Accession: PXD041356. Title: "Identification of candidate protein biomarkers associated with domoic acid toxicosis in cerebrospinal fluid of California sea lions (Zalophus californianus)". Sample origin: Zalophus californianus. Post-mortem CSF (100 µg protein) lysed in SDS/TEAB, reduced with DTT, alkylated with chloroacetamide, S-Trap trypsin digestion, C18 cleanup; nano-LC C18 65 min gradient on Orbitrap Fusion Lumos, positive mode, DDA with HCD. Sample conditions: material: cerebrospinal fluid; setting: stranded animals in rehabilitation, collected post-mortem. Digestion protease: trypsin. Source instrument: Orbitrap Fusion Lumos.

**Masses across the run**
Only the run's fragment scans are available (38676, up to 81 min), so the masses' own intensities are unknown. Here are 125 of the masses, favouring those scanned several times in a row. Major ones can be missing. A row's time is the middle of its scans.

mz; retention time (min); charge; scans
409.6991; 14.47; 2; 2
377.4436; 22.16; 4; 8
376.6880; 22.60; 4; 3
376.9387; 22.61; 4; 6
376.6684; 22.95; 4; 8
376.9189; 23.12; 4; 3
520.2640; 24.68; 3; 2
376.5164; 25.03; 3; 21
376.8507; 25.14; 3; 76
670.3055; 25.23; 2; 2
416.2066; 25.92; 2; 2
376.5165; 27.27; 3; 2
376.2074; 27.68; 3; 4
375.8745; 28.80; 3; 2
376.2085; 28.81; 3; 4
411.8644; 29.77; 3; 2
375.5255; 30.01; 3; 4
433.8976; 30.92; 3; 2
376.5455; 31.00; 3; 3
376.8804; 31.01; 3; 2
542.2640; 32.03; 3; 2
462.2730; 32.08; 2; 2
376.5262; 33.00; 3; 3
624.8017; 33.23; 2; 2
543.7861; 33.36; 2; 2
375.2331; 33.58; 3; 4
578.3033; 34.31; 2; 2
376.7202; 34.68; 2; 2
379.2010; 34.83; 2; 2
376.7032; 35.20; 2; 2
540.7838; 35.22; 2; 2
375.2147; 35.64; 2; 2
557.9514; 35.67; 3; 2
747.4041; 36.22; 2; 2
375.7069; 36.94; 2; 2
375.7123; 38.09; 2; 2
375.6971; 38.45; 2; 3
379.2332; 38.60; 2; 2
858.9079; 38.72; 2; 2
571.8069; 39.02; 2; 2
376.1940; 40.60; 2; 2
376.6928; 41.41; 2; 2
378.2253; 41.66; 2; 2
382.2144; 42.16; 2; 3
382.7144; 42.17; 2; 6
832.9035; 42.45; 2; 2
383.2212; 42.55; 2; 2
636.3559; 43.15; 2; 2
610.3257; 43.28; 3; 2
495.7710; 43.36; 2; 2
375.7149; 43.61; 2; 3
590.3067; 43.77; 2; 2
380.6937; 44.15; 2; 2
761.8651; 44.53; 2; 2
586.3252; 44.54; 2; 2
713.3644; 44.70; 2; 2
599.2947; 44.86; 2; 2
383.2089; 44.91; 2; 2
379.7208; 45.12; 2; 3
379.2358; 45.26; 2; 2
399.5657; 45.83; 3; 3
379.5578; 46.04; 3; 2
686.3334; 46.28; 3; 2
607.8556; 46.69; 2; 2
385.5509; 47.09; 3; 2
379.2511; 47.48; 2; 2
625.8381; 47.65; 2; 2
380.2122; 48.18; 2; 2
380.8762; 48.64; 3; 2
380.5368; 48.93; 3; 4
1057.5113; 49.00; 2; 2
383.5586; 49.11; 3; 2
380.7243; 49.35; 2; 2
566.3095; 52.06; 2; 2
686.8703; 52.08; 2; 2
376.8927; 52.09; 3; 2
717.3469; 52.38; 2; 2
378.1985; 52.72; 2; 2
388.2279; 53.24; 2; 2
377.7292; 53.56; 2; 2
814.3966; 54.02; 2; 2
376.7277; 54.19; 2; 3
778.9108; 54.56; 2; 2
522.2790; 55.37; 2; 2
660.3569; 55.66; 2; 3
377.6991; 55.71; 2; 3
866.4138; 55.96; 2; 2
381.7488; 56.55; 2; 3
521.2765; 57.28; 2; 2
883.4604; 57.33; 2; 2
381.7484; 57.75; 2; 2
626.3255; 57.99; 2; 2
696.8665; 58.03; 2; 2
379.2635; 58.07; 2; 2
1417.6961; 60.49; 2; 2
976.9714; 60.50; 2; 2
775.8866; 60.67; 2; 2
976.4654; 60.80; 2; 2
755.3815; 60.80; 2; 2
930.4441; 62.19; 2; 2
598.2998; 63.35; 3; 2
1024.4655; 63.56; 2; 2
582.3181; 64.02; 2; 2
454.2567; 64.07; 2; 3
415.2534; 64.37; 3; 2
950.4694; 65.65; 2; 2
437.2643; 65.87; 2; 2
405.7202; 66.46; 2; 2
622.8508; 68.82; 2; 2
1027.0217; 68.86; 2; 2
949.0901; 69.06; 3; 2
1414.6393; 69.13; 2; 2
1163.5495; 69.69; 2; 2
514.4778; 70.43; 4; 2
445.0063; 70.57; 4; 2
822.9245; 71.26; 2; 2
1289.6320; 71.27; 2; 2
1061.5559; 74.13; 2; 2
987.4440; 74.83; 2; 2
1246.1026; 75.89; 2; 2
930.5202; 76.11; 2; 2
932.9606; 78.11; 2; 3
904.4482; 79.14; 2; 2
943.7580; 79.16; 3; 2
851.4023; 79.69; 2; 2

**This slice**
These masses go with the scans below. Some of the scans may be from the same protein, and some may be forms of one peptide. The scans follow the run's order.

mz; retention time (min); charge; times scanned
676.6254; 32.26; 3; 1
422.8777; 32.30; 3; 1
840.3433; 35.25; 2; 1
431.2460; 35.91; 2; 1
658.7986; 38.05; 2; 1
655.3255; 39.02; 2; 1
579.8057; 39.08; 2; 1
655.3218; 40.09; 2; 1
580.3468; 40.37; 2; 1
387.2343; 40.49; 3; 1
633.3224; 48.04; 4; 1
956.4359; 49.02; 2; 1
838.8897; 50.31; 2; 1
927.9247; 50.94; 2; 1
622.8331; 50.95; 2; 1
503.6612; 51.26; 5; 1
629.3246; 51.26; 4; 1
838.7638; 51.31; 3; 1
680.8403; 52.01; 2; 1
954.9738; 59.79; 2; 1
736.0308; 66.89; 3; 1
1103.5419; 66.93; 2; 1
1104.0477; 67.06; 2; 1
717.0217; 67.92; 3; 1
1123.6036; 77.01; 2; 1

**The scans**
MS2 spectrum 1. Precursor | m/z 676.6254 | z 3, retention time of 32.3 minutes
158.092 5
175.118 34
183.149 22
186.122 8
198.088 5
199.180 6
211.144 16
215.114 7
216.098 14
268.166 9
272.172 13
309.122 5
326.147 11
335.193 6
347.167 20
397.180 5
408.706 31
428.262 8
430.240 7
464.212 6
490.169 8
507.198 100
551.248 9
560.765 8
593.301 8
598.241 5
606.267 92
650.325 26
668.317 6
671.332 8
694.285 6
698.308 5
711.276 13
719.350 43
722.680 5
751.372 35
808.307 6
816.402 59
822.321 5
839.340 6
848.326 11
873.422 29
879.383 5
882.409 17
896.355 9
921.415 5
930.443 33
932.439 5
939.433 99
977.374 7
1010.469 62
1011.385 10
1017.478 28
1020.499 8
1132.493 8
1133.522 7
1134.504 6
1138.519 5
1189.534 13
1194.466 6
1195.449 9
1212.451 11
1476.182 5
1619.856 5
Explained peaks:
m/z 175.118: y1 +R
m/z 347.167: y3 +GD
m/z 507.198: y4 +C[+57.0215]
m/z 606.267: y5 +V
m/z 719.350: y6 +L
m/z 816.402: y7 +P
m/z 408.706: y7++
m/z 873.422: y8 +G
m/z 930.443: y9 +G
m/z 1017.478: y10 +S
m/z 1132.493: y11 +D
m/z 1189.534: y12 +G
m/z 464.212: b4
m/z 551.248: b5 +S
m/z 711.276: b6 +C[+57.0215]
m/z 839.340: b7 +Q
m/z 896.355: b8 +G
m/z 1011.385: b9 +D
m/z 1212.451: b12 +SGG
m/z 158.092: y1-NH3
m/z 490.169: y4-NH3
m/z 183.149: internal PL-CO
m/z 186.122: internal GK
m/z 211.144: internal PL
m/z 268.166: internal GPL
Leading candidate: YGKDSC[+57.0215]QGDSGGPLVC[+57.0215]GDR
Reliability: 0.99
Could also be: nothing close

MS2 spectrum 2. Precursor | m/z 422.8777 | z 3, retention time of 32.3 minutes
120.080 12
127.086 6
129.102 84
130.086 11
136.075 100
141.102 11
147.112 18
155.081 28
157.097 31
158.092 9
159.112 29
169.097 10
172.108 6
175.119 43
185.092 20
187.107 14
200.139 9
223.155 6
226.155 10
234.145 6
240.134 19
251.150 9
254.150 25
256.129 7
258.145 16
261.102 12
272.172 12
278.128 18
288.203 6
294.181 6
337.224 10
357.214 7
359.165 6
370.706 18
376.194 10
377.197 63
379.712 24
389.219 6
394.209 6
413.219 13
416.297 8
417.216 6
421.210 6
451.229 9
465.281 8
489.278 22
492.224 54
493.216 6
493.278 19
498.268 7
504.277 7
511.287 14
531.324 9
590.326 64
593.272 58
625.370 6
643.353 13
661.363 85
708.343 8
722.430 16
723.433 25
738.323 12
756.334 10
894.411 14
Explained peaks:
m/z 175.119: y1 +R
m/z 278.128: y2 +C
m/z 377.197: y3 +V
m/z 492.224: y4 +D
m/z 593.272: y5 +T
m/z 756.334: y6 +Y
m/z 258.145: b2 +EK
m/z 511.287: b5 +PGV
m/z 158.092: y1-NH3
m/z 261.102: y2-NH3
m/z 738.323: y6-H2O
m/z 894.411: y8-H2O
m/z 240.134: b2-H2O
m/z 169.097: b3-H2O++
m/z 394.209: b4-H2O
m/z 493.278: b5-H2O
m/z 254.150: internal PGV
m/z 417.216: internal PGVY
m/z 421.210: internal GVYT
m/z 136.075: imm(Y)
Leading candidate: EKPGVYTDVCR
Reliability: 0.99
Could also be: nothing close

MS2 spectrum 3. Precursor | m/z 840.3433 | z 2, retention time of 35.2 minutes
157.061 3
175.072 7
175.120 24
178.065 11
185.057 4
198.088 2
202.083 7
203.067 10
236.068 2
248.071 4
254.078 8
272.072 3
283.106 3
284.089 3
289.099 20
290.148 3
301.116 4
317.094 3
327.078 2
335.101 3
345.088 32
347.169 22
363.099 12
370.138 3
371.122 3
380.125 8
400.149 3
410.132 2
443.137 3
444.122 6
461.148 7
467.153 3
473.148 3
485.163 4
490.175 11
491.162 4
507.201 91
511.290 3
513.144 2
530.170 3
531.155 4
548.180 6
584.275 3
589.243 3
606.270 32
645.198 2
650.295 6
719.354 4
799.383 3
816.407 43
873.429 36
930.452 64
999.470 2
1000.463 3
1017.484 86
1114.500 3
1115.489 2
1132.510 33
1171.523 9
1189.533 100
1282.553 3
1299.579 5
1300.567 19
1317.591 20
Compared with scan 1, the neutral mass is about 348.18 Da lighter. Recurring here: that scan's y5, y6, y7, y8, y9, y10, y11 and y12. Shifted by that mass: scan 1's b5 to 203.067 (b2 here), b6 to 363.099 (b3 here), b7 to 491.162 (b4 here), b8 to 548.180 (b5 here).
Explained peaks:
m/z 175.120: y1 +R
m/z 290.148: y2 +D
m/z 347.169: y3 +G
m/z 507.201: y4 +C[+57.0215]
m/z 606.270: y5 +V
m/z 719.354: y6 +L
m/z 816.407: y7 +P
m/z 873.429: y8 +G
m/z 930.452: y9 +G
m/z 1017.484: y10 +S
m/z 1132.510: y11 +D
m/z 1189.533: y12 +G
m/z 1317.591: y13 +Q
m/z 203.067: b2 +DS
m/z 363.099: b3 +C[+57.0215]
m/z 491.162: b4 +Q
m/z 548.180: b5 +G
m/z 490.175: y4-NH3
m/z 589.243: y5-NH3
m/z 799.383: y7-NH3
m/z 999.470: y10-H2O
m/z 1000.463: y10-NH3
m/z 1114.500: y11-H2O
m/z 1115.489: y11-NH3
m/z 1171.523: y12-H2O
m/z 1299.579: y13-H2O
m/z 1300.567: y13-NH3
m/z 650.295: y13-H2O++
m/z 185.057: b2-H2O
m/z 345.088: b3-H2O
m/z 473.148: b4-H2O
m/z 530.170: b5-H2O
m/z 531.155: b5-NH3
m/z 645.198: b6-H2O
m/z 175.072: a2
m/z 335.101: a3
m/z 202.083: internal SGG
m/z 248.071: internal SC[+57.0215]
m/z 289.099: internal C[+57.0215]Q
m/z 301.116: internal QGD
m/z 461.148: internal C[+57.0215]QGD
Leading candidate: DSC[+57.0215]QGDSGGPLVC[+57.0215]GDR
Reliability: 0.99
Could also be: nothing close

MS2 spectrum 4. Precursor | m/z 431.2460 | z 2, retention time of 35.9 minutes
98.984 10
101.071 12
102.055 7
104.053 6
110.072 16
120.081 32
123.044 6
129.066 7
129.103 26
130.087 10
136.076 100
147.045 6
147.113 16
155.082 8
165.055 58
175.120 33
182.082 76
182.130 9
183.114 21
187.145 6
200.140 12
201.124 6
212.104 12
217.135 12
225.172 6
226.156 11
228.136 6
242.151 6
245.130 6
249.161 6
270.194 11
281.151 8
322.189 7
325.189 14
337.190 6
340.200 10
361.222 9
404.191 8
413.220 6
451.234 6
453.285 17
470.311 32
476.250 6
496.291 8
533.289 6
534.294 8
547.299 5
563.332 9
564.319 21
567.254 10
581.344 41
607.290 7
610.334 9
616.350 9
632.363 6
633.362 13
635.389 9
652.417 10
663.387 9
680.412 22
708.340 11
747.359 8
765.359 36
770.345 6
Explained peaks:
m/z 182.082: y1 +Y
m/z 281.151: y2 +V
m/z 226.156: b2 +KP
m/z 340.200: b3 +N
m/z 453.285: b4 +L
m/z 581.344: b5 +Q
m/z 680.412: b6 +V
m/z 322.189: b3-H2O
m/z 563.332: b5-H2O
m/z 564.319: b5-NH3
m/z 663.387: b6-NH3
m/z 652.417: a6
m/z 325.189: internal PNL
m/z 101.071: imm(Q)
m/z 136.076: imm(Y)
Leading candidate: KPNLQVY
Reliability: 0.98
Could also be: nothing close

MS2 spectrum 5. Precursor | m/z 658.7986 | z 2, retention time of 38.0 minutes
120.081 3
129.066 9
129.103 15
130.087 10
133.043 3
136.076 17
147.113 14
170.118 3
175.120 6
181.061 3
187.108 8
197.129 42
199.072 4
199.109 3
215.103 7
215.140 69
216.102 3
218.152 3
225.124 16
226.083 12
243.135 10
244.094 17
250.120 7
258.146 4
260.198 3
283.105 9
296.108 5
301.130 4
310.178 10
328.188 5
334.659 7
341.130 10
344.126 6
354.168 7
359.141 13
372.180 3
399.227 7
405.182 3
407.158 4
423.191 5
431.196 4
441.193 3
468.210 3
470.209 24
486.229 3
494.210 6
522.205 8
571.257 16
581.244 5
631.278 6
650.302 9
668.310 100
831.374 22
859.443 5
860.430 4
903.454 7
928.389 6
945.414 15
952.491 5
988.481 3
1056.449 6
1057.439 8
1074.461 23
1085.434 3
Explained peaks:
m/z 147.113: y1 +K
m/z 310.178: y2 +Y
m/z 470.209: y3 +C[+57.0215]
m/z 571.257: y4 +T
m/z 668.310: y5 +P
m/z 334.659: y5++
m/z 831.374: y6 +Y
m/z 945.414: y7 +N
m/z 1074.461: y8 +E
m/z 243.135: b2 +EI
m/z 372.180: b3 +E
m/z 129.103: y1-H2O
m/z 130.087: y1-NH3
m/z 650.302: y5-H2O
m/z 928.389: y7-NH3
m/z 1056.449: y8-H2O
m/z 1057.439: y8-NH3
m/z 225.124: b2-H2O
m/z 354.168: b3-H2O
m/z 468.210: b4-H2O
m/z 631.278: b5-H2O
m/z 215.140: a2
m/z 199.109: internal PT
m/z 226.083: internal EN-H2O
m/z 244.094: internal EN
m/z 341.130: internal PTC[+57.0215]-H2O
m/z 359.141: internal PTC[+57.0215]
m/z 407.158: internal ENY
m/z 522.205: internal YPTC[+57.0215]
m/z 133.043: imm(C(cam))
m/z 136.076: imm(Y)
Leading candidate: EIENYPTC[+57.0215]YK
Reliability: 0.99
Could also be: nothing close

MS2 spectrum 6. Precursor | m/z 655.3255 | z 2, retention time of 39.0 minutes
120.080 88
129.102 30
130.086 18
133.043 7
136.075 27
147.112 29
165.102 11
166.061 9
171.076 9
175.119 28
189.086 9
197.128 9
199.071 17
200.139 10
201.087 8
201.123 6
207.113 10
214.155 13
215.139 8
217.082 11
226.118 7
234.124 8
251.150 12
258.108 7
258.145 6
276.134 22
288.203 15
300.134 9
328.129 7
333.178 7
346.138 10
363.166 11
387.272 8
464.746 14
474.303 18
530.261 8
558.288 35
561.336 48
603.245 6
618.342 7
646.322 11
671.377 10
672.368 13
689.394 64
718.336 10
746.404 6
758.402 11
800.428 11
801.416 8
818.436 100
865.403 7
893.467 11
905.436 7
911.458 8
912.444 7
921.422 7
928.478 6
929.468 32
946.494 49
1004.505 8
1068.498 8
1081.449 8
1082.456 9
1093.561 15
Explained peaks:
m/z 175.119: y1 +R
m/z 288.203: y2 +I
m/z 387.272: y3 +V
m/z 474.303: y4 +S
m/z 561.336: y5 +S
m/z 689.394: y6 +Q
m/z 818.436: y7 +E
m/z 946.494: y8 +Q
m/z 1093.561: y9 +F
m/z 217.082: b2 +ES
m/z 671.377: y6-H2O
m/z 672.368: y6-NH3
m/z 800.428: y7-H2O
m/z 801.416: y7-NH3
m/z 928.478: y8-H2O
m/z 929.468: y8-NH3
m/z 464.746: y8-H2O++
m/z 199.071: b2-H2O
m/z 346.138: b3-H2O
m/z 603.245: b5-H2O
m/z 189.086: a2
m/z 646.322: precursor-H2O++
m/z 258.108: internal QE
m/z 276.134: internal FQ
m/z 363.166: internal SFQ
m/z 120.080: imm(F)
Leading candidate: ESFQEQSSVIR
Reliability: 0.99
Could also be: nothing close

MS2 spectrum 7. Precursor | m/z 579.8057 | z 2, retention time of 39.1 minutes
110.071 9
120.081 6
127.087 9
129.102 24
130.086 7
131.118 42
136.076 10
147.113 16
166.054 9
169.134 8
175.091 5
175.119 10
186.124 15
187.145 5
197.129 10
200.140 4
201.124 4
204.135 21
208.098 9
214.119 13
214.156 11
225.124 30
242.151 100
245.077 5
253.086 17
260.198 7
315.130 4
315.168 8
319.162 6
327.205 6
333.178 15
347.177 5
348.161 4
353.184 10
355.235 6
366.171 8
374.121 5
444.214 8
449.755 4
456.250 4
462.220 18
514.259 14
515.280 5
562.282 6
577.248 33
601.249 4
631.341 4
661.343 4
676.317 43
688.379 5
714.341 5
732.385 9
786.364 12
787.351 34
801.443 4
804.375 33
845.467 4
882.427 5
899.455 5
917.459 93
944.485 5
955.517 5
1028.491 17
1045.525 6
Explained peaks:
m/z 147.113: y1 +K
m/z 204.135: y2 +G
m/z 333.178: y3 +E
m/z 462.220: y4 +E
m/z 577.248: y5 +D
m/z 676.317: y6 +V
m/z 804.375: y7 +Q
m/z 917.459: y8 +I
m/z 1045.525: y9 +Q
m/z 242.151: b2 +LQ
m/z 355.235: b3 +I
m/z 129.102: y1-H2O
m/z 130.086: y1-NH3
m/z 186.124: y2-H2O
m/z 315.168: y3-H2O
m/z 444.214: y4-H2O
m/z 786.364: y7-H2O
m/z 787.351: y7-NH3
m/z 899.455: y8-H2O
m/z 1028.491: y9-NH3
m/z 514.259: y9-H2O++
m/z 225.124: b2-NH3
m/z 214.156: a2
m/z 245.077: internal DE
m/z 374.121: internal DEE
m/z 456.250: internal IQVD
Leading candidate: LQIQVDEEGK
Reliability: 0.99
Could also be: nothing close

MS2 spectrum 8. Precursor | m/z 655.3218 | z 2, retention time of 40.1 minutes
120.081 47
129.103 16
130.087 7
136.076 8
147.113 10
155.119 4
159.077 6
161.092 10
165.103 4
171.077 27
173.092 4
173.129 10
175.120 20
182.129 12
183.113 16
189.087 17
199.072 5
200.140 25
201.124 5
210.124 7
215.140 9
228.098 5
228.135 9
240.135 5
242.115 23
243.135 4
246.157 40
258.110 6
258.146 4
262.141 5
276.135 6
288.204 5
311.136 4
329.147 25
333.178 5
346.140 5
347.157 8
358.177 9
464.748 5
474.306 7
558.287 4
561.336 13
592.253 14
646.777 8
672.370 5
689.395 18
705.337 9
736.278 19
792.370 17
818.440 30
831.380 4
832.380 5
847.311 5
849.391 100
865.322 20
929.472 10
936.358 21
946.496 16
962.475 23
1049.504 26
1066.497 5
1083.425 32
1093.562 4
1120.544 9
The same precursor as scan 6. The peaks in common include scan 6's y1, y2, y4, y5, y6, y7, y8 and y9.
Explained peaks:
m/z 175.120: y1 +R
m/z 288.204: y2 +I
m/z 474.306: y4 +SV
m/z 561.336: y5 +S
m/z 689.395: y6 +Q
m/z 818.440: y7 +E
m/z 946.496: y8 +Q
m/z 1093.562: y9 +F
m/z 672.370: y6-NH3
m/z 929.472: y8-NH3
m/z 464.748: y8-H2O++
m/z 199.072: b2-H2O
m/z 346.140: b3-H2O
m/z 189.087: a2
m/z 120.081: imm(F)
Leading candidate: ESFQEQSSVIR
Reliability: 0.99
Could also be: nothing close
Looks chimeric with: TSASIGSLC[+57.0215]ADAR, 2+, precursor 654.82. Ions: y2 246.157, b4 347.157, y5 592.253, y6 705.337, y7 792.370, y8 849.391, y9 962.475, y10 1049.504, y11 1120.544

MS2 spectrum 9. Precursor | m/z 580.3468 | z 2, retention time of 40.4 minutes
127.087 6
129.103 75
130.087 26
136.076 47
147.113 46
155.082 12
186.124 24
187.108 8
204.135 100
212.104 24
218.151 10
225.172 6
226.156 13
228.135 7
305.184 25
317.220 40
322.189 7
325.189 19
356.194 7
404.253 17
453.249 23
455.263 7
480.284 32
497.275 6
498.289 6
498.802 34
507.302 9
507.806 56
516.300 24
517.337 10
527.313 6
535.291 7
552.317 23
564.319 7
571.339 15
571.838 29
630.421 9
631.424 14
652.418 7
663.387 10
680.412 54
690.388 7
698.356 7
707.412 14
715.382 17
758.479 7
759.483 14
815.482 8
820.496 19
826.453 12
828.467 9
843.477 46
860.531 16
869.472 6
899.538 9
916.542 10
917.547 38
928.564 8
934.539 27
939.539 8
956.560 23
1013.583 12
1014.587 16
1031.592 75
Compared with scan 4, this peptide measures about 298.20 Da heavier. The peaks in common include scan 4's b2 and b6. Moved by the same mass: that scan's y1 to 480.284 (y4 here).
Explained peaks:
m/z 147.113: y1 +K
m/z 204.135: y2 +G
m/z 317.220: y3 +L
m/z 480.284: y4 +Y
m/z 707.412: y6 +QV
m/z 820.496: y7 +L
m/z 934.539: y8 +N
m/z 1031.592: y9 +P
m/z 516.300: y9++
m/z 226.156: b2 +KP
m/z 680.412: b6
m/z 843.477: b7 +Y
m/z 956.560: b8 +L
m/z 1013.583: b9 +G
m/z 129.103: y1-H2O
m/z 130.087: y1-NH3
m/z 186.124: y2-H2O
m/z 187.108: y2-NH3
m/z 690.388: y6-NH3
m/z 322.189: b3-H2O
m/z 564.319: b5-NH3
m/z 663.387: b6-NH3
m/z 826.453: b7-NH3
m/z 939.539: b8-NH3
m/z 498.289: b9-H2O++
m/z 652.418: a6
m/z 815.482: a7
m/z 928.564: a8
m/z 571.339: precursor-H2O++
m/z 571.838: precursor-NH3++
m/z 212.104: internal PN
m/z 228.135: internal NL
m/z 325.189: internal PNL
m/z 356.194: internal NLQ
m/z 453.249: internal PNLQ
m/z 455.263: internal NLQV
m/z 552.317: internal PNLQV
m/z 715.382: internal PNLQVY
m/z 136.076: imm(Y)
Leading candidate: KPNLQVYLGK
Reliability: 0.99
Could also be: nothing close

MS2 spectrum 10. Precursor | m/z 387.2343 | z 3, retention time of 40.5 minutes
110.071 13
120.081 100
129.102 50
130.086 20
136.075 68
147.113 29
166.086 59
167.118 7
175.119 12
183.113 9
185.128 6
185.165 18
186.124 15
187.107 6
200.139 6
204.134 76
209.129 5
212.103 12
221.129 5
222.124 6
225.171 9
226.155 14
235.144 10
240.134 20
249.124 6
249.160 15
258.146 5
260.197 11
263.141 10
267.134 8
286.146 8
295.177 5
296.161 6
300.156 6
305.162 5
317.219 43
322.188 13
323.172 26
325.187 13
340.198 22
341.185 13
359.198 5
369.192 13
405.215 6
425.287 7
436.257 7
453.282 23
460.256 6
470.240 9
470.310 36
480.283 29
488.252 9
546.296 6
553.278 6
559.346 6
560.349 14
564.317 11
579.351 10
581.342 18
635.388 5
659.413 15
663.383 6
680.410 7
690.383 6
Same neutral mass as scan 9, in a different charge state and at about the same time. Recurring here: scan 9's b2, b6, y1, y2, y3 and y4.
Explained peaks:
m/z 147.113: y1 +K
m/z 204.134: y2 +G
m/z 317.219: y3 +L
m/z 480.283: y4 +Y
m/z 579.351: y5 +V
m/z 226.155: b2 +KP
m/z 340.198: b3 +N
m/z 453.282: b4 +L
m/z 581.342: b5 +Q
m/z 680.410: b6 +V
m/z 129.102: y1-H2O
m/z 130.086: y1-NH3
m/z 186.124: y2-H2O
m/z 187.107: y2-NH3
m/z 690.383: y6-NH3
m/z 209.129: b2-NH3
m/z 322.188: b3-H2O
m/z 323.172: b3-NH3
m/z 436.257: b4-NH3
m/z 564.317: b5-NH3
m/z 663.383: b6-NH3
m/z 425.287: a4
m/z 212.103: internal PN
m/z 235.144: internal VY-CO
m/z 263.141: internal VY
m/z 325.187: internal PNL
m/z 136.075: imm(Y)
Leading candidate: KPNLQVYLGK
Reliability: 0.99
Could also be: nothing close

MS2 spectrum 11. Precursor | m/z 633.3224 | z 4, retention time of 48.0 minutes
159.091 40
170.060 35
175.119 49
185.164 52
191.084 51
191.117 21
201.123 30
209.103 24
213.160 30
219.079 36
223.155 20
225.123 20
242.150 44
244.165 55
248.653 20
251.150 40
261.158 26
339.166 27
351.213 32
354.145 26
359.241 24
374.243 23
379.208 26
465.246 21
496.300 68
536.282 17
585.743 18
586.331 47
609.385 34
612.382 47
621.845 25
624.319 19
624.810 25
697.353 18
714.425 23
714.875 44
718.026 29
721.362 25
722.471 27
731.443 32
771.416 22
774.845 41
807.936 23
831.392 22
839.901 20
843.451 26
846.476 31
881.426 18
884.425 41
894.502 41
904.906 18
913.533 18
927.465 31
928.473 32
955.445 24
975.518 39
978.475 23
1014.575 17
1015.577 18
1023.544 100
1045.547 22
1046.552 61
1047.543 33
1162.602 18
Explained peaks:
m/z 175.119: y1 +R
m/z 359.241: y3 +LA
m/z 496.300: y4 +H
m/z 248.653: y4++
m/z 609.385: y5 +L
m/z 722.471: y6 +L
m/z 718.026: y19+++
m/z 242.150: b3 +AVA
m/z 379.208: b4 +H
m/z 881.426: b9
m/z 774.845: b15++
m/z 831.392: b16++ +I
m/z 904.906: b17++ +M[+15.9949]
m/z 351.213: a4
Leading candidate: AVAHPGYNAATHDQDIM[+15.9949]LLHLAR
Reliability: 0.90
Could also be: nothing close

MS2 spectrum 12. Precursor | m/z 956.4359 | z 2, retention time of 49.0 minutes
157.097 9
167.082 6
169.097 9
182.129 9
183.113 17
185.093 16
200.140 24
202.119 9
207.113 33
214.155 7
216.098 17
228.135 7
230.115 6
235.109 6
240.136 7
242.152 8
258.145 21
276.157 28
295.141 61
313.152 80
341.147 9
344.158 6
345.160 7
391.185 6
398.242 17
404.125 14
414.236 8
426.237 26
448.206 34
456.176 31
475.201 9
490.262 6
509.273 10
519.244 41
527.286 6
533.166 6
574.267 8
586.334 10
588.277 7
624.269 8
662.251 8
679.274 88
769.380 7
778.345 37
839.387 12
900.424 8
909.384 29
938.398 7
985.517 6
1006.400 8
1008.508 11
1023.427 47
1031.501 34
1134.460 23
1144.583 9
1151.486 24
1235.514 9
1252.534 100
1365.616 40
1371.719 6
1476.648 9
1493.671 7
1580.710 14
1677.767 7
Explained peaks:
m/z 276.157: y2 +EK
m/z 391.185: y3 +D
m/z 448.206: y4 +G
m/z 519.244: y5 +A
m/z 679.274: y6 +C[+57.0215]
m/z 778.345: y7 +V
m/z 909.384: y8 +M
m/z 1023.427: y9 +N
m/z 1151.486: y10 +Q
m/z 1252.534: y11 +T
m/z 1365.616: y12 +I
m/z 1493.671: y13 +Q
m/z 1580.710: y14 +S
m/z 1677.767: y15 +P
m/z 839.387: y15++
m/z 235.109: b2 +AY
m/z 258.145: y2-H2O
m/z 662.251: y6-NH3
m/z 1006.400: y9-NH3
m/z 1134.460: y10-NH3
m/z 1235.514: y11-NH3
m/z 1476.648: y13-NH3
m/z 207.113: a2
m/z 157.097: internal PS-CO
m/z 167.082: internal PS-H2O
m/z 185.093: internal PS
m/z 202.119: internal TQ-CO
m/z 214.155: internal QI-CO
m/z 216.098: internal SQ
m/z 230.115: internal TQ
m/z 242.152: internal QI
m/z 295.141: internal PSQ-H2O
m/z 313.152: internal PSQ
m/z 344.158: internal TQN
m/z 345.160: internal NMV
m/z 404.125: internal C[+57.0215]AGD
m/z 426.237: internal PSQI
m/z 475.201: internal TQNM
m/z 527.286: internal PSQIT
Leading candidate: AYPSQITQNMVC[+57.0215]AGDEK
Reliability: 0.99
Could also be: nothing close

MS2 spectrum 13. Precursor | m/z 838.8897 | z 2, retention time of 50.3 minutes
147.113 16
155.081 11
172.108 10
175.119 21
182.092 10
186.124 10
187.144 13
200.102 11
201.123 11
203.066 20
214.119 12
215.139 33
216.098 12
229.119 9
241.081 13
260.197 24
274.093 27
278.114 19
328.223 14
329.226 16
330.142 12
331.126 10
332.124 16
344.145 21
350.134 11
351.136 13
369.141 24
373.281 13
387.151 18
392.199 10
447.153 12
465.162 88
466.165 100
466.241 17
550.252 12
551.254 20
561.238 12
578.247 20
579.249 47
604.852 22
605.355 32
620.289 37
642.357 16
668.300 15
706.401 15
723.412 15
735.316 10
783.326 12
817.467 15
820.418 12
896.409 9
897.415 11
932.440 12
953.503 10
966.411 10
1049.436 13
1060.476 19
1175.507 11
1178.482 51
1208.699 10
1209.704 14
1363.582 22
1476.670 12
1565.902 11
Explained peaks:
m/z 175.119: y1 +R
m/z 466.241: y3 +YQ
m/z 668.300: y5 +SD
m/z 783.326: y6 +D
m/z 896.409: y7 +L
m/z 200.102: b2 +QA
m/z 182.092: b2-H2O
m/z 172.108: a2
m/z 897.415: y7 isotope
Leading candidate: QALSTDYLDSDYQR picked at isotope +2
Reliability: 0.85
Could also be: nothing close

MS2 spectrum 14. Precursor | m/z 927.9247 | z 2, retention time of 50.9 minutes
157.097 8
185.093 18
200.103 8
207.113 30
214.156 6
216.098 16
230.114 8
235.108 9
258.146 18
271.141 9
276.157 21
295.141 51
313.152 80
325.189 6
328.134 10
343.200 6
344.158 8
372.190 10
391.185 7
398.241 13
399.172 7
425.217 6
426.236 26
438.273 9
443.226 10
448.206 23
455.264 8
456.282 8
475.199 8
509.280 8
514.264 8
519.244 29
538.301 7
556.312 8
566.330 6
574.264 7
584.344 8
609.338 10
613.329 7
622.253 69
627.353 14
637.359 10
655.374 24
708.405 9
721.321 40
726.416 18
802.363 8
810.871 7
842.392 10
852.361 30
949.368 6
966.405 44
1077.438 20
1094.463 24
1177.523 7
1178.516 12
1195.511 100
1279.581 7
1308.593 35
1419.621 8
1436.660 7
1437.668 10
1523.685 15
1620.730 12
Compared with scan 12, the neutral mass is about 57.02 Da lighter. The peaks in common include scan 12's b2, y2, y3, y4 and y5. Moved by the same mass: scan 12's y6 to 622.253, y7 to 721.321, y8 to 852.361, y9 to 966.405, y10 to 1094.463.
Explained peaks:
m/z 276.157: y2 +EK
m/z 391.185: y3 +D
m/z 448.206: y4 +G
m/z 519.244: y5 +A
m/z 622.253: y6 +C
m/z 721.321: y7 +V
m/z 852.361: y8 +M
m/z 966.405: y9 +N
m/z 1094.463: y10 +Q
m/z 1195.511: y11 +T
m/z 1308.593: y12 +I
m/z 1436.660: y13 +Q
m/z 1523.685: y14 +S
m/z 1620.730: y15 +P
m/z 810.871: y15++
m/z 235.108: b2 +AY
m/z 258.146: y2-H2O
m/z 949.368: y9-NH3
m/z 1077.438: y10-NH3
m/z 1419.621: y13-NH3
m/z 802.363: y15-NH3++
m/z 207.113: a2
m/z 157.097: internal PS-CO
m/z 185.093: internal PS
m/z 216.098: internal SQ
m/z 230.114: internal TQ
m/z 295.141: internal PSQ-H2O
m/z 313.152: internal PSQ
m/z 325.189: internal QIT-H2O
m/z 343.200: internal QIT
m/z 344.158: internal TQN
m/z 426.236: internal PSQI
m/z 475.199: internal TQNM
m/z 1437.668: y13 isotope
Leading candidate: AYPSQITQNMVCAGDEK
Reliability: 0.99
Could also be: nothing close

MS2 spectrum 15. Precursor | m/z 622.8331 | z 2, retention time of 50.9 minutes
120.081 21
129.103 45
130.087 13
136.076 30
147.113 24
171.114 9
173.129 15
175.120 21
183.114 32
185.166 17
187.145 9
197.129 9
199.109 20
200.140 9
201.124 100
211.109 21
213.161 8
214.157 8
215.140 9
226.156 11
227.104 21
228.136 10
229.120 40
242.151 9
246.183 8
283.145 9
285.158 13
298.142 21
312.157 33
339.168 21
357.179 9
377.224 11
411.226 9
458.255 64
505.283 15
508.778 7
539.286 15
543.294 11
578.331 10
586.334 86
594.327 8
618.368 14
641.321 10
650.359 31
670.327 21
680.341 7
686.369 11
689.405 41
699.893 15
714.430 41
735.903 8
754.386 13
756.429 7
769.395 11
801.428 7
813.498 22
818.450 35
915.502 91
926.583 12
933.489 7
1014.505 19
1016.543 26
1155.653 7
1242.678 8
Explained peaks:
m/z 147.113: y1 +K
m/z 246.183: y2 +V
m/z 377.224: y3 +M
m/z 505.283: y4 +Q
m/z 618.368: y5 +L
m/z 689.405: y6 +A
m/z 818.450: y7 +E
m/z 915.502: y8 +P
m/z 458.255: y8++
m/z 1016.543: y9 +T
m/z 508.778: y9++
m/z 229.120: b2 +EV
m/z 129.103: y1-H2O
m/z 130.087: y1-NH3
m/z 801.428: y7-NH3
m/z 211.109: b2-H2O
m/z 312.157: b3-H2O
m/z 201.124: a2
m/z 171.114: internal TP-CO
m/z 199.109: internal TP
m/z 214.157: internal LQ-CO
m/z 227.104: internal PE
m/z 242.151: internal LQ
m/z 298.142: internal PEA
m/z 411.226: internal PEAL
m/z 539.286: internal PEALQ
m/z 670.327: internal PEALQM
Leading candidate: EVTPEALQMVK
Reliability: 0.99
Could also be: nothing close

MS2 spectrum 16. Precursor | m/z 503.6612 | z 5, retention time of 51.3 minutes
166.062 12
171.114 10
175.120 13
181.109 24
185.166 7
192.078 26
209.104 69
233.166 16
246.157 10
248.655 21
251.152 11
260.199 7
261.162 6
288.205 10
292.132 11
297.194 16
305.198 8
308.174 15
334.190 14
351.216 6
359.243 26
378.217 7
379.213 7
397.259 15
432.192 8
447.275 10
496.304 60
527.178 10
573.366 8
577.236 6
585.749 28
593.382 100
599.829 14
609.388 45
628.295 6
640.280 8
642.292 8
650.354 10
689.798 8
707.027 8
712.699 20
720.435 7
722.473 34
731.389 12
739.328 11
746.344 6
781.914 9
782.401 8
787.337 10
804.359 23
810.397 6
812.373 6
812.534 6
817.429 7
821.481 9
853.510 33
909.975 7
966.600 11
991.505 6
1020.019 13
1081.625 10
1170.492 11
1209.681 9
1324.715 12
Relative to scan 11, this peptide measures about 15.99 Da lighter. Recurring here: that scan's b4, y1, y3, y4, y4++, y5 and y6. Moved by the same mass, divided by the ion's charge: that scan's y19+++ to 712.699.
Explained peaks:
m/z 175.120: y1 +R
m/z 246.157: y2 +A
m/z 359.243: y3 +L
m/z 496.304: y4 +H
m/z 248.655: y4++
m/z 609.388: y5 +L
m/z 305.198: y5++
m/z 722.473: y6 +L
m/z 853.510: y7 +M
m/z 966.600: y8 +I
m/z 1081.625: y9 +D
m/z 1209.681: y10 +Q
m/z 1324.715: y11 +D
m/z 731.389: y12++ +H
m/z 781.914: y13++ +T
m/z 817.429: y14++ +A
m/z 909.975: y16++ +NA
m/z 991.505: y17++ +Y
m/z 1020.019: y18++ +G
m/z 712.699: y19+++ +P
m/z 171.114: b2 +AV
m/z 379.213: b4 +AH
m/z 810.397: b8
m/z 351.216: a4
m/z 782.401: a8
m/z 308.174: internal VAH
m/z 432.192: internal PGYN
Leading candidate: AVAHPGYNAATHDQDIMLLHLAR
Reliability: 0.99
Could also be: nothing close

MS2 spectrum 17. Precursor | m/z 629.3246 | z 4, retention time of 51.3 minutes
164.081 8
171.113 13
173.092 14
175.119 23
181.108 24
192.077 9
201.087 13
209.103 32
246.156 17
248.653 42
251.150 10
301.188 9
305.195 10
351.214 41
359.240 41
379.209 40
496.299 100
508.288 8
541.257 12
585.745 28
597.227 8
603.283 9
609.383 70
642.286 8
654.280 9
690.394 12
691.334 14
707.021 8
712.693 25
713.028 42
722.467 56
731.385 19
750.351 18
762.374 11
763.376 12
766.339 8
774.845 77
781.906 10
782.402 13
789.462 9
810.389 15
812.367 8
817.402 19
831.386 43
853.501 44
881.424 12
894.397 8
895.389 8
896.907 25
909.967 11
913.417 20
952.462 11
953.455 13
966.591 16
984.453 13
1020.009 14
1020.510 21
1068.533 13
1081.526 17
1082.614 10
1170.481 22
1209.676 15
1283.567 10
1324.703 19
The same neutral mass as scan 16, in a different charge state and at about the same time. Recurring here: scan 16's y8, y10, y11, y12++, y13++, y16++, y18++ and y19+++.
Explained peaks:
m/z 175.119: y1 +R
m/z 246.156: y2 +A
m/z 359.240: y3 +L
m/z 496.299: y4 +H
m/z 248.653: y4++
m/z 609.383: y5 +L
m/z 305.195: y5++
m/z 722.467: y6 +L
m/z 853.501: y7 +M
m/z 966.591: y8 +I
m/z 1209.676: y10 +QD
m/z 1324.703: y11 +D
m/z 731.385: y12++ +H
m/z 781.906: y13++ +T
m/z 909.967: y16++ +NAA
m/z 1020.009: y18++ +GY
m/z 1068.533: y19++ +P
m/z 712.693: y19+++
m/z 171.113: b2 +AV
m/z 379.209: b4 +AH
m/z 810.389: b8
m/z 881.424: b9 +A
m/z 952.462: b10 +A
m/z 774.845: b15++
m/z 831.386: b16++ +I
m/z 896.907: b17++ +M
m/z 953.455: b18++ +L
m/z 351.214: a4
m/z 173.092: internal AT
m/z 181.108: internal AH-CO
m/z 209.103: internal AH
m/z 251.150: internal LH
m/z 713.028: y19+++ isotope
m/z 782.402: y13++ isotope
m/z 1020.510: y18++ isotope
Leading candidate: AVAHPGYNAATHDQDIMLLHLAR
Reliability: 0.99
Could also be: nothing close

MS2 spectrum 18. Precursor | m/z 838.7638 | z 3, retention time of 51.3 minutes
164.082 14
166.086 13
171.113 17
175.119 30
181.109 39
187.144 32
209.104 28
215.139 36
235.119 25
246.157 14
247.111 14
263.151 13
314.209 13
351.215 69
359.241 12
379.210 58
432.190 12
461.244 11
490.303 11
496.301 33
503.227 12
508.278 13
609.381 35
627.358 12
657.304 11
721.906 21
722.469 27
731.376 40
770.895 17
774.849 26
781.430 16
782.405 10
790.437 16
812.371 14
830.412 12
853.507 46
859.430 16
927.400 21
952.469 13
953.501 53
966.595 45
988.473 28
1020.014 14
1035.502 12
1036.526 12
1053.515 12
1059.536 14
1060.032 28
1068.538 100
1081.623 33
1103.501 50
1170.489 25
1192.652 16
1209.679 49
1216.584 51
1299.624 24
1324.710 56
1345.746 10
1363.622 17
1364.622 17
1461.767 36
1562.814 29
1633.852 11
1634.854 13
Same neutral mass as scan 16, at another charge and at about the same time. The peaks in common include scan 16's y5, y6, y7, y8, y9, y10, y11 and y18++.
Explained peaks:
m/z 175.119: y1 +R
m/z 246.157: y2 +A
m/z 359.241: y3 +L
m/z 496.301: y4 +H
m/z 609.381: y5 +L
m/z 722.469: y6 +L
m/z 853.507: y7 +M
m/z 966.595: y8 +I
m/z 1081.623: y9 +D
m/z 1209.679: y10 +Q
m/z 1324.710: y11 +D
m/z 1461.767: y12 +H
m/z 1562.814: y13 +T
m/z 1633.852: y14 +A
m/z 1020.014: y18++
m/z 1068.538: y19++ +P
m/z 171.113: b2 +AV
m/z 379.210: b4 +AH
m/z 952.469: b10
m/z 1053.515: b11 +T
m/z 774.849: b15++
m/z 1192.652: y10-NH3
m/z 1059.536: y19-H2O++
m/z 1060.032: y19-NH3++
m/z 1035.502: b11-H2O
m/z 351.215: a4
m/z 181.109: internal AH-CO
m/z 209.104: internal AH
m/z 235.119: internal HP
m/z 432.190: internal PGYN
m/z 503.227: internal PGYNA
m/z 1634.854: y14 isotope
Leading candidate: AVAHPGYNAATHDQDIMLLHLAR
Reliability: 0.99
Could also be: nothing close

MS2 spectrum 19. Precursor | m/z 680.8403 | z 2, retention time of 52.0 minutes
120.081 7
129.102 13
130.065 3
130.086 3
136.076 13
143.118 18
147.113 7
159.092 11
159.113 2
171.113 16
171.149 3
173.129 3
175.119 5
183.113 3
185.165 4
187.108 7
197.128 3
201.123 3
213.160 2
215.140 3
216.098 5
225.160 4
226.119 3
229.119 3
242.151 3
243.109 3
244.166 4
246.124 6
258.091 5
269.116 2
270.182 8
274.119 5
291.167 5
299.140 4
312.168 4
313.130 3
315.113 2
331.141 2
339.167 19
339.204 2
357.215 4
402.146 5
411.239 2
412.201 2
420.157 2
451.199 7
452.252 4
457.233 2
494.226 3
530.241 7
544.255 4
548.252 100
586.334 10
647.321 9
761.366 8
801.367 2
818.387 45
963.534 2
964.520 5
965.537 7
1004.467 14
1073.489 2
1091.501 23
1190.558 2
Explained peaks:
m/z 147.113: y1 +K
m/z 291.167: y3 +GS
m/z 451.199: y4 +C[+57.0215]
m/z 548.252: y5 +P
m/z 647.321: y6 +V
m/z 761.366: y7 +N
m/z 818.387: y8 +G
m/z 1004.467: y9 +W
m/z 1091.501: y10 +S
m/z 1190.558: y11 +V
m/z 171.113: b2 +GL
m/z 270.182: b3 +V
m/z 357.215: b4 +S
m/z 129.102: y1-H2O
m/z 130.086: y1-NH3
m/z 530.241: y5-H2O
m/z 801.367: y8-NH3
m/z 494.226: y9-NH3++
m/z 1073.489: y10-H2O
m/z 339.204: b4-H2O
m/z 143.118: a2
m/z 159.113: internal VS-CO
m/z 185.165: internal LV-CO
m/z 187.108: internal VS
m/z 197.128: internal VP
m/z 213.160: internal LV
m/z 246.124: internal SW-CO
m/z 258.091: internal PC[+57.0215]
m/z 274.119: internal SW
m/z 313.130: internal SWG-H2O
m/z 315.113: internal PC[+57.0215]G
m/z 331.141: internal SWG
m/z 402.146: internal PC[+57.0215]GS
m/z 159.092: imm(W)
Leading candidate: GLVSWGNVPC[+57.0215]GSK
Reliability: 0.99
Could also be: nothing close

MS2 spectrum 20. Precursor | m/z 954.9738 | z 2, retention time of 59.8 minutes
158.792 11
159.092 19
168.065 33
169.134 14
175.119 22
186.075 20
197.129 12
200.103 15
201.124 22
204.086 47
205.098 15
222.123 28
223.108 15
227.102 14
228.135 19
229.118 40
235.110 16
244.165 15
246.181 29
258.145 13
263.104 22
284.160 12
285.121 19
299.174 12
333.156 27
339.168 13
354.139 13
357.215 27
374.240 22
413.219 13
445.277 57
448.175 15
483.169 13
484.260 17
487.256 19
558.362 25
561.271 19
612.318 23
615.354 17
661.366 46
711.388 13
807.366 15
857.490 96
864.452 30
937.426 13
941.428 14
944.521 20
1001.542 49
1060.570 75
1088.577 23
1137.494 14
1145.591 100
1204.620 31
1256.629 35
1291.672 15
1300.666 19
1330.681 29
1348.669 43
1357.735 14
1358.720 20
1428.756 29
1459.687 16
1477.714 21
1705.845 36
Explained peaks: -
Leading candidate: unknown

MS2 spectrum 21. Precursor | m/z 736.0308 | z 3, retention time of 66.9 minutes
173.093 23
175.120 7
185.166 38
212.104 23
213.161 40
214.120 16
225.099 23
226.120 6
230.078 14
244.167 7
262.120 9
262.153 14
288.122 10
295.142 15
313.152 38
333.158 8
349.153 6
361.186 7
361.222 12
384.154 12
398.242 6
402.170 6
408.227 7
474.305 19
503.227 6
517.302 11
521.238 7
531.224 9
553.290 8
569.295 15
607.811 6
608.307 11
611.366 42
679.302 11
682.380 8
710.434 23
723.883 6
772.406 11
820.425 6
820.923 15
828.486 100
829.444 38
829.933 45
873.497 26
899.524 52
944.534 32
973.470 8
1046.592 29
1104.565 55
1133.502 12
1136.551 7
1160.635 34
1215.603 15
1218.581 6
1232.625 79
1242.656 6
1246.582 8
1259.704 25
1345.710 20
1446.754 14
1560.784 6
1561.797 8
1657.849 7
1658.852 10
Explained peaks:
m/z 175.120: y1 +R
m/z 262.153: y2 +S
m/z 361.222: y3 +V
m/z 474.305: y4 +L
m/z 611.366: y5 +H
m/z 710.434: y6 +V
m/z 873.497: y7 +Y
m/z 944.534: y8 +A
m/z 1104.565: y9 +C[+57.0215]
m/z 1232.625: y10 +Q
m/z 1345.710: y11 +I
m/z 1446.754: y12 +T
m/z 723.883: y12++
m/z 1657.849: y14 +PN
m/z 173.093: b2 +TA
m/z 288.122: b3 +D
m/z 1215.603: y10-NH3
m/z 607.811: y10-H2O++
m/z 608.307: y10-NH3++
m/z 820.425: y14-H2O++
m/z 820.923: y14-NH3++
m/z 384.154: b5-H2O
m/z 531.224: b6-H2O
m/z 230.078: internal DGG
m/z 262.120: internal GGF
m/z 295.142: internal PNT-H2O
m/z 313.152: internal PNT
m/z 503.227: internal TIQC[+57.0215]
m/z 1658.852: y14 isotope
Leading candidate: TADGGFPNTIQC[+57.0215]AYVHLVSR
Reliability: 0.99
Could also be: nothing close
Looks chimeric with: LVVNFAPTIQEIK, 2+, precursor 736.43. Ions: b2 213.161, y4 517.302, y7 828.486, y8 899.524, y9 1046.592, y10 1160.635, y11 1259.704

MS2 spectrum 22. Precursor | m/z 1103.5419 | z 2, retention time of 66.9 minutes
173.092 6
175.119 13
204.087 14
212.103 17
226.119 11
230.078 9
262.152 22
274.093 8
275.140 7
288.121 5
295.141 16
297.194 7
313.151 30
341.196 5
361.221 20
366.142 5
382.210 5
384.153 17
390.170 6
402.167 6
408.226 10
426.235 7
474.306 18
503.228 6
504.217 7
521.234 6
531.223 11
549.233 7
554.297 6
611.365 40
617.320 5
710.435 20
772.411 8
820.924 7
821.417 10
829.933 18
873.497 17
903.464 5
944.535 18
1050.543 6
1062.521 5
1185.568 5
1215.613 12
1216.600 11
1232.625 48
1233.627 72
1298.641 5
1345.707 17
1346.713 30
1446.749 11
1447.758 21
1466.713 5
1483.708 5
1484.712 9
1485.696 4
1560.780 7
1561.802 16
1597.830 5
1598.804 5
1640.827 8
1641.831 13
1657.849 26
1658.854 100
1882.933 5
Same neutral mass as scan 21, at another charge and at about the same time. The peaks in common include that scan's y5, y6, y7, y8, y10, y11, y12 and y14.
Explained peaks:
m/z 175.119: y1 +R
m/z 262.152: y2 +S
m/z 361.221: y3 +V
m/z 474.306: y4 +L
m/z 611.365: y5 +H
m/z 710.435: y6 +V
m/z 873.497: y7 +Y
m/z 944.535: y8 +A
m/z 1232.625: y10 +QC[+57.0215]
m/z 1345.707: y11 +I
m/z 1446.749: y12 +T
m/z 1657.849: y14 +PN
m/z 173.092: b2 +TA
m/z 288.121: b3 +D
m/z 402.167: b5 +GG
m/z 549.233: b6 +F
m/z 1215.613: y10-NH3
m/z 1640.827: y14-NH3
m/z 820.924: y14-NH3++
m/z 384.153: b5-H2O
m/z 531.223: b6-H2O
m/z 521.234: a6
m/z 230.078: internal DGG
m/z 295.141: internal PNT-H2O
m/z 313.151: internal PNT
m/z 426.235: internal PNTI
m/z 503.228: internal TIQC[+57.0215]
m/z 554.297: internal PNTIQ
m/z 1233.627: y10 isotope
m/z 1641.831: y14-NH3 isotope
Leading candidate: TADGGFPNTIQC[+57.0215]AYVHLVSR
Reliability: 0.99
Could also be: nothing close

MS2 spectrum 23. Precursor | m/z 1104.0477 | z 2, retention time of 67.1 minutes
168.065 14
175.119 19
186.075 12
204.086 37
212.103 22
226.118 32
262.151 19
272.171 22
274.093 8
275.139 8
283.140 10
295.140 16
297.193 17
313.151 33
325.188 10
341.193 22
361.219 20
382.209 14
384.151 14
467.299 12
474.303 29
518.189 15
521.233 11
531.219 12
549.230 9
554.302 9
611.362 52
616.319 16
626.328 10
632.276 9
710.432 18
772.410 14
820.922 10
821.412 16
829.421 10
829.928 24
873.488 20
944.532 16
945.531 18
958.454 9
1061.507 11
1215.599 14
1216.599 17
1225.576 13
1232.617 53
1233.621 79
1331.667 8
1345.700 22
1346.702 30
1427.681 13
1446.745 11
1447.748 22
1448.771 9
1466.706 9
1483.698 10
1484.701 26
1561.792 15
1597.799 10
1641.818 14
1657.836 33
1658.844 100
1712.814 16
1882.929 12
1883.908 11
Explained peaks:
m/z 175.119: y1 +R
m/z 262.151: y2 +S
m/z 361.219: y3 +V
m/z 474.303: y4 +L
m/z 611.362: y5 +H
m/z 710.432: y6 +V
m/z 873.488: y7 +Y
m/z 944.532: y8 +A
m/z 1232.617: y10 +QC[+57.0215]
m/z 1345.700: y11 +I
m/z 1446.745: y12 +T
m/z 1657.836: y14 +PN
m/z 829.421: y14++
m/z 549.230: b6
m/z 1215.599: y10-NH3
m/z 820.922: y14-NH3++
m/z 384.151: b5-H2O
m/z 531.219: b6-H2O
m/z 521.233: a6
m/z 295.140: internal PNT-H2O
m/z 313.151: internal PNT
m/z 829.928: y14++ isotope
m/z 945.531: y8 isotope
m/z 1216.599: y10-NH3 isotope
m/z 1233.621: y10 isotope
m/z 1346.702: y11 isotope
m/z 1447.748: y12 isotope
m/z 1658.844: y14 isotope
Leading candidate: TADGGFPNTIQC[+57.0215]AYVHLVSR picked at isotope +1
Reliability: 0.90
Could also be: TADGGFPN[+0.9840]TIQC[+57.0215]AYVHLVSR, probability 0.05
The extra dalton could be deamidation or an isotope peak.

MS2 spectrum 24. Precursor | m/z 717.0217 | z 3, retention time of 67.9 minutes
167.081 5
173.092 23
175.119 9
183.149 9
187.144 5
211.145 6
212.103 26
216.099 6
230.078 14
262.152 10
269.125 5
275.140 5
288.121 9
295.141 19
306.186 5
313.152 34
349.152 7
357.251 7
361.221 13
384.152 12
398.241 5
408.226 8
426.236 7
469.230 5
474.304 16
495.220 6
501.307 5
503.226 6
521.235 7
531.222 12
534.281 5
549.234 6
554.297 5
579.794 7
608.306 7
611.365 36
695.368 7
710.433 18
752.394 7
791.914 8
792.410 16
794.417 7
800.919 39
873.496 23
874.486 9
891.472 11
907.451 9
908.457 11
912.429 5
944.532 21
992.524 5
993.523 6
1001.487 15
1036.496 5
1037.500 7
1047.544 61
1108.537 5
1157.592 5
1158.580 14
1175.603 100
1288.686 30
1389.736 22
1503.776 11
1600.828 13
Relative to scan 22, the neutral mass is about 57.03 Da lighter. Shared peaks include scan 22's y1, y2, y3, y4, y5, y6, y7 and y8. Shifted by that mass: that scan's y10 to 1175.603, y11 to 1288.686, y12 to 1389.736, y14 to 1600.828.
Explained peaks:
m/z 175.119: y1 +R
m/z 262.152: y2 +S
m/z 361.221: y3 +V
m/z 474.304: y4 +L
m/z 611.365: y5 +H
m/z 306.186: y5++
m/z 710.433: y6 +V
m/z 873.496: y7 +Y
m/z 944.532: y8 +A
m/z 1047.544: y9 +C
m/z 1175.603: y10 +Q
m/z 1288.686: y11 +I
m/z 1389.736: y12 +T
m/z 695.368: y12++
m/z 1503.776: y13 +N
m/z 752.394: y13++
m/z 1600.828: y14 +P
m/z 800.919: y14++
m/z 173.092: b2 +TA
m/z 288.121: b3 +D
m/z 549.234: b6 +GGF
m/z 1157.592: y10-H2O
m/z 1158.580: y10-NH3
m/z 579.794: y10-NH3++
m/z 791.914: y14-H2O++
m/z 792.410: y14-NH3++
m/z 384.152: b5-H2O
m/z 531.222: b6-H2O
m/z 521.235: a6
m/z 212.103: internal PN
m/z 216.099: internal NT
m/z 230.078: internal DGG
m/z 295.141: internal PNT-H2O
m/z 313.152: internal PNT
m/z 426.236: internal PNTI
m/z 554.297: internal PNTIQ
Leading candidate: TADGGFPNTIQCAYVHLVSR
Reliability: 0.99
Could also be: nothing close

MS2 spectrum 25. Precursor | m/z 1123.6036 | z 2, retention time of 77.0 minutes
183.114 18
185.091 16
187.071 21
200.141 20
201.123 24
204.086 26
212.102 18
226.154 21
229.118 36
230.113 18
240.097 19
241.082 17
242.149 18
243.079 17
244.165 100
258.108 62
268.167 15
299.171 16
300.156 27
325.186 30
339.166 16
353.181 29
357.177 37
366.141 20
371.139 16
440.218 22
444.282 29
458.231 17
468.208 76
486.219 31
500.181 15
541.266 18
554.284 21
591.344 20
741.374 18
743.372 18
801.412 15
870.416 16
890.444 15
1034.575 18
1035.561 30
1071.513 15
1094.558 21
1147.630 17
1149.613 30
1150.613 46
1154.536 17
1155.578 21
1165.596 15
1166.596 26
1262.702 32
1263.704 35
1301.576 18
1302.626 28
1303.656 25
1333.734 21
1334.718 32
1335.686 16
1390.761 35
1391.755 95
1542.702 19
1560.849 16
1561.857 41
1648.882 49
Explained peaks:
m/z 244.165: y2 +PK
m/z 444.282: y4 +SL
m/z 591.344: y5 +F
m/z 1034.575: y9
m/z 1149.613: y10 +D
m/z 1262.702: y11 +I
m/z 1333.734: y12 +A
m/z 1390.761: y13 +G
m/z 1560.849: y15 +GL
m/z 187.071: b2 +EG
m/z 258.108: b3 +A
m/z 486.219: b5 +LD
m/z 226.154: y2-H2O
m/z 240.097: b3-H2O
m/z 353.181: b4-H2O
m/z 468.208: b5-H2O
m/z 230.113: a3
m/z 242.149: internal GAL
m/z 299.171: internal GLGA
m/z 300.156: internal ALD
m/z 357.177: internal GALD
m/z 1263.704: y11 isotope
Leading candidate: EGALDLSGLGAIDTTQLFSLPK
Reliability: 0.99
Could also be: nothing close

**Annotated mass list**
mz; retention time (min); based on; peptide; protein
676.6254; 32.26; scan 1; YGKDSC[+57.0215]QGDSGGPLVC[+57.0215]GDR; KLK6
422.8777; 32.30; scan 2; EKPGVYTDVCR; KLK6
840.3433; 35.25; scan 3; DSC[+57.0215]QGDSGGPLVC[+57.0215]GDR; KLK6
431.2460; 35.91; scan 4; KPNLQVY; KLK6
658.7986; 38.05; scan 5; EIENYPTC[+57.0215]YK; NAPG
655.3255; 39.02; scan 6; ESFQEQSSVIR; KLK6
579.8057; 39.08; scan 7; LQIQVDEEGK; ISCU
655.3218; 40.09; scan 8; ESFQEQSSVIR; KLK6
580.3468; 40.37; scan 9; KPNLQVYLGK; KLK6
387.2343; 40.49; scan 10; KPNLQVYLGK; KLK6
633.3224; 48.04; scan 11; AVAHPGYNAATHDQDIM[+15.9949]LLHLAR; KLK6
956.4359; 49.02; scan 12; AYPSQITQNMVC[+57.0215]AGDEK; KLK6
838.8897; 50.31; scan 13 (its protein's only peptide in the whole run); QALSTDYLDSDYQR picked at isotope +2; ENDOD1 (rests on one peptide)
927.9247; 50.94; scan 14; AYPSQITQNMVCAGDEK; KLK6
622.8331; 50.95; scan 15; EVTPEALQMVK; PAICS
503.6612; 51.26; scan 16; AVAHPGYNAATHDQDIMLLHLAR; KLK6
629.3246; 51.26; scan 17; AVAHPGYNAATHDQDIMLLHLAR; KLK6
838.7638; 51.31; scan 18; AVAHPGYNAATHDQDIMLLHLAR; KLK6
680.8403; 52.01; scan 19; GLVSWGNVPC[+57.0215]GSK; KLK6
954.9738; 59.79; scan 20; unassigned; -
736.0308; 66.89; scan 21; TADGGFPNTIQC[+57.0215]AYVHLVSR; KLK6
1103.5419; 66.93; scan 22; TADGGFPNTIQC[+57.0215]AYVHLVSR; KLK6
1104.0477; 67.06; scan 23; TADGGFPNTIQC[+57.0215]AYVHLVSR picked at isotope +1; KLK6
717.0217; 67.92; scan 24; TADGGFPNTIQCAYVHLVSR; KLK6
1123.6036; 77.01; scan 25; EGALDLSGLGAIDTTQLFSLPK; PCK2

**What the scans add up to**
- Scans 1, 2, 3, 4, 6, 8, 9, 10, 11, 12, 14, 16, 17, 18, 19, 21, 22, 23 and 24: 10 peptides of Kallikrein-6 (KLK6, A0A6J2EVS8). These scans cover residues 67-76, 83-116, 148-167, 173-208 and 211-234 of its 246 residues.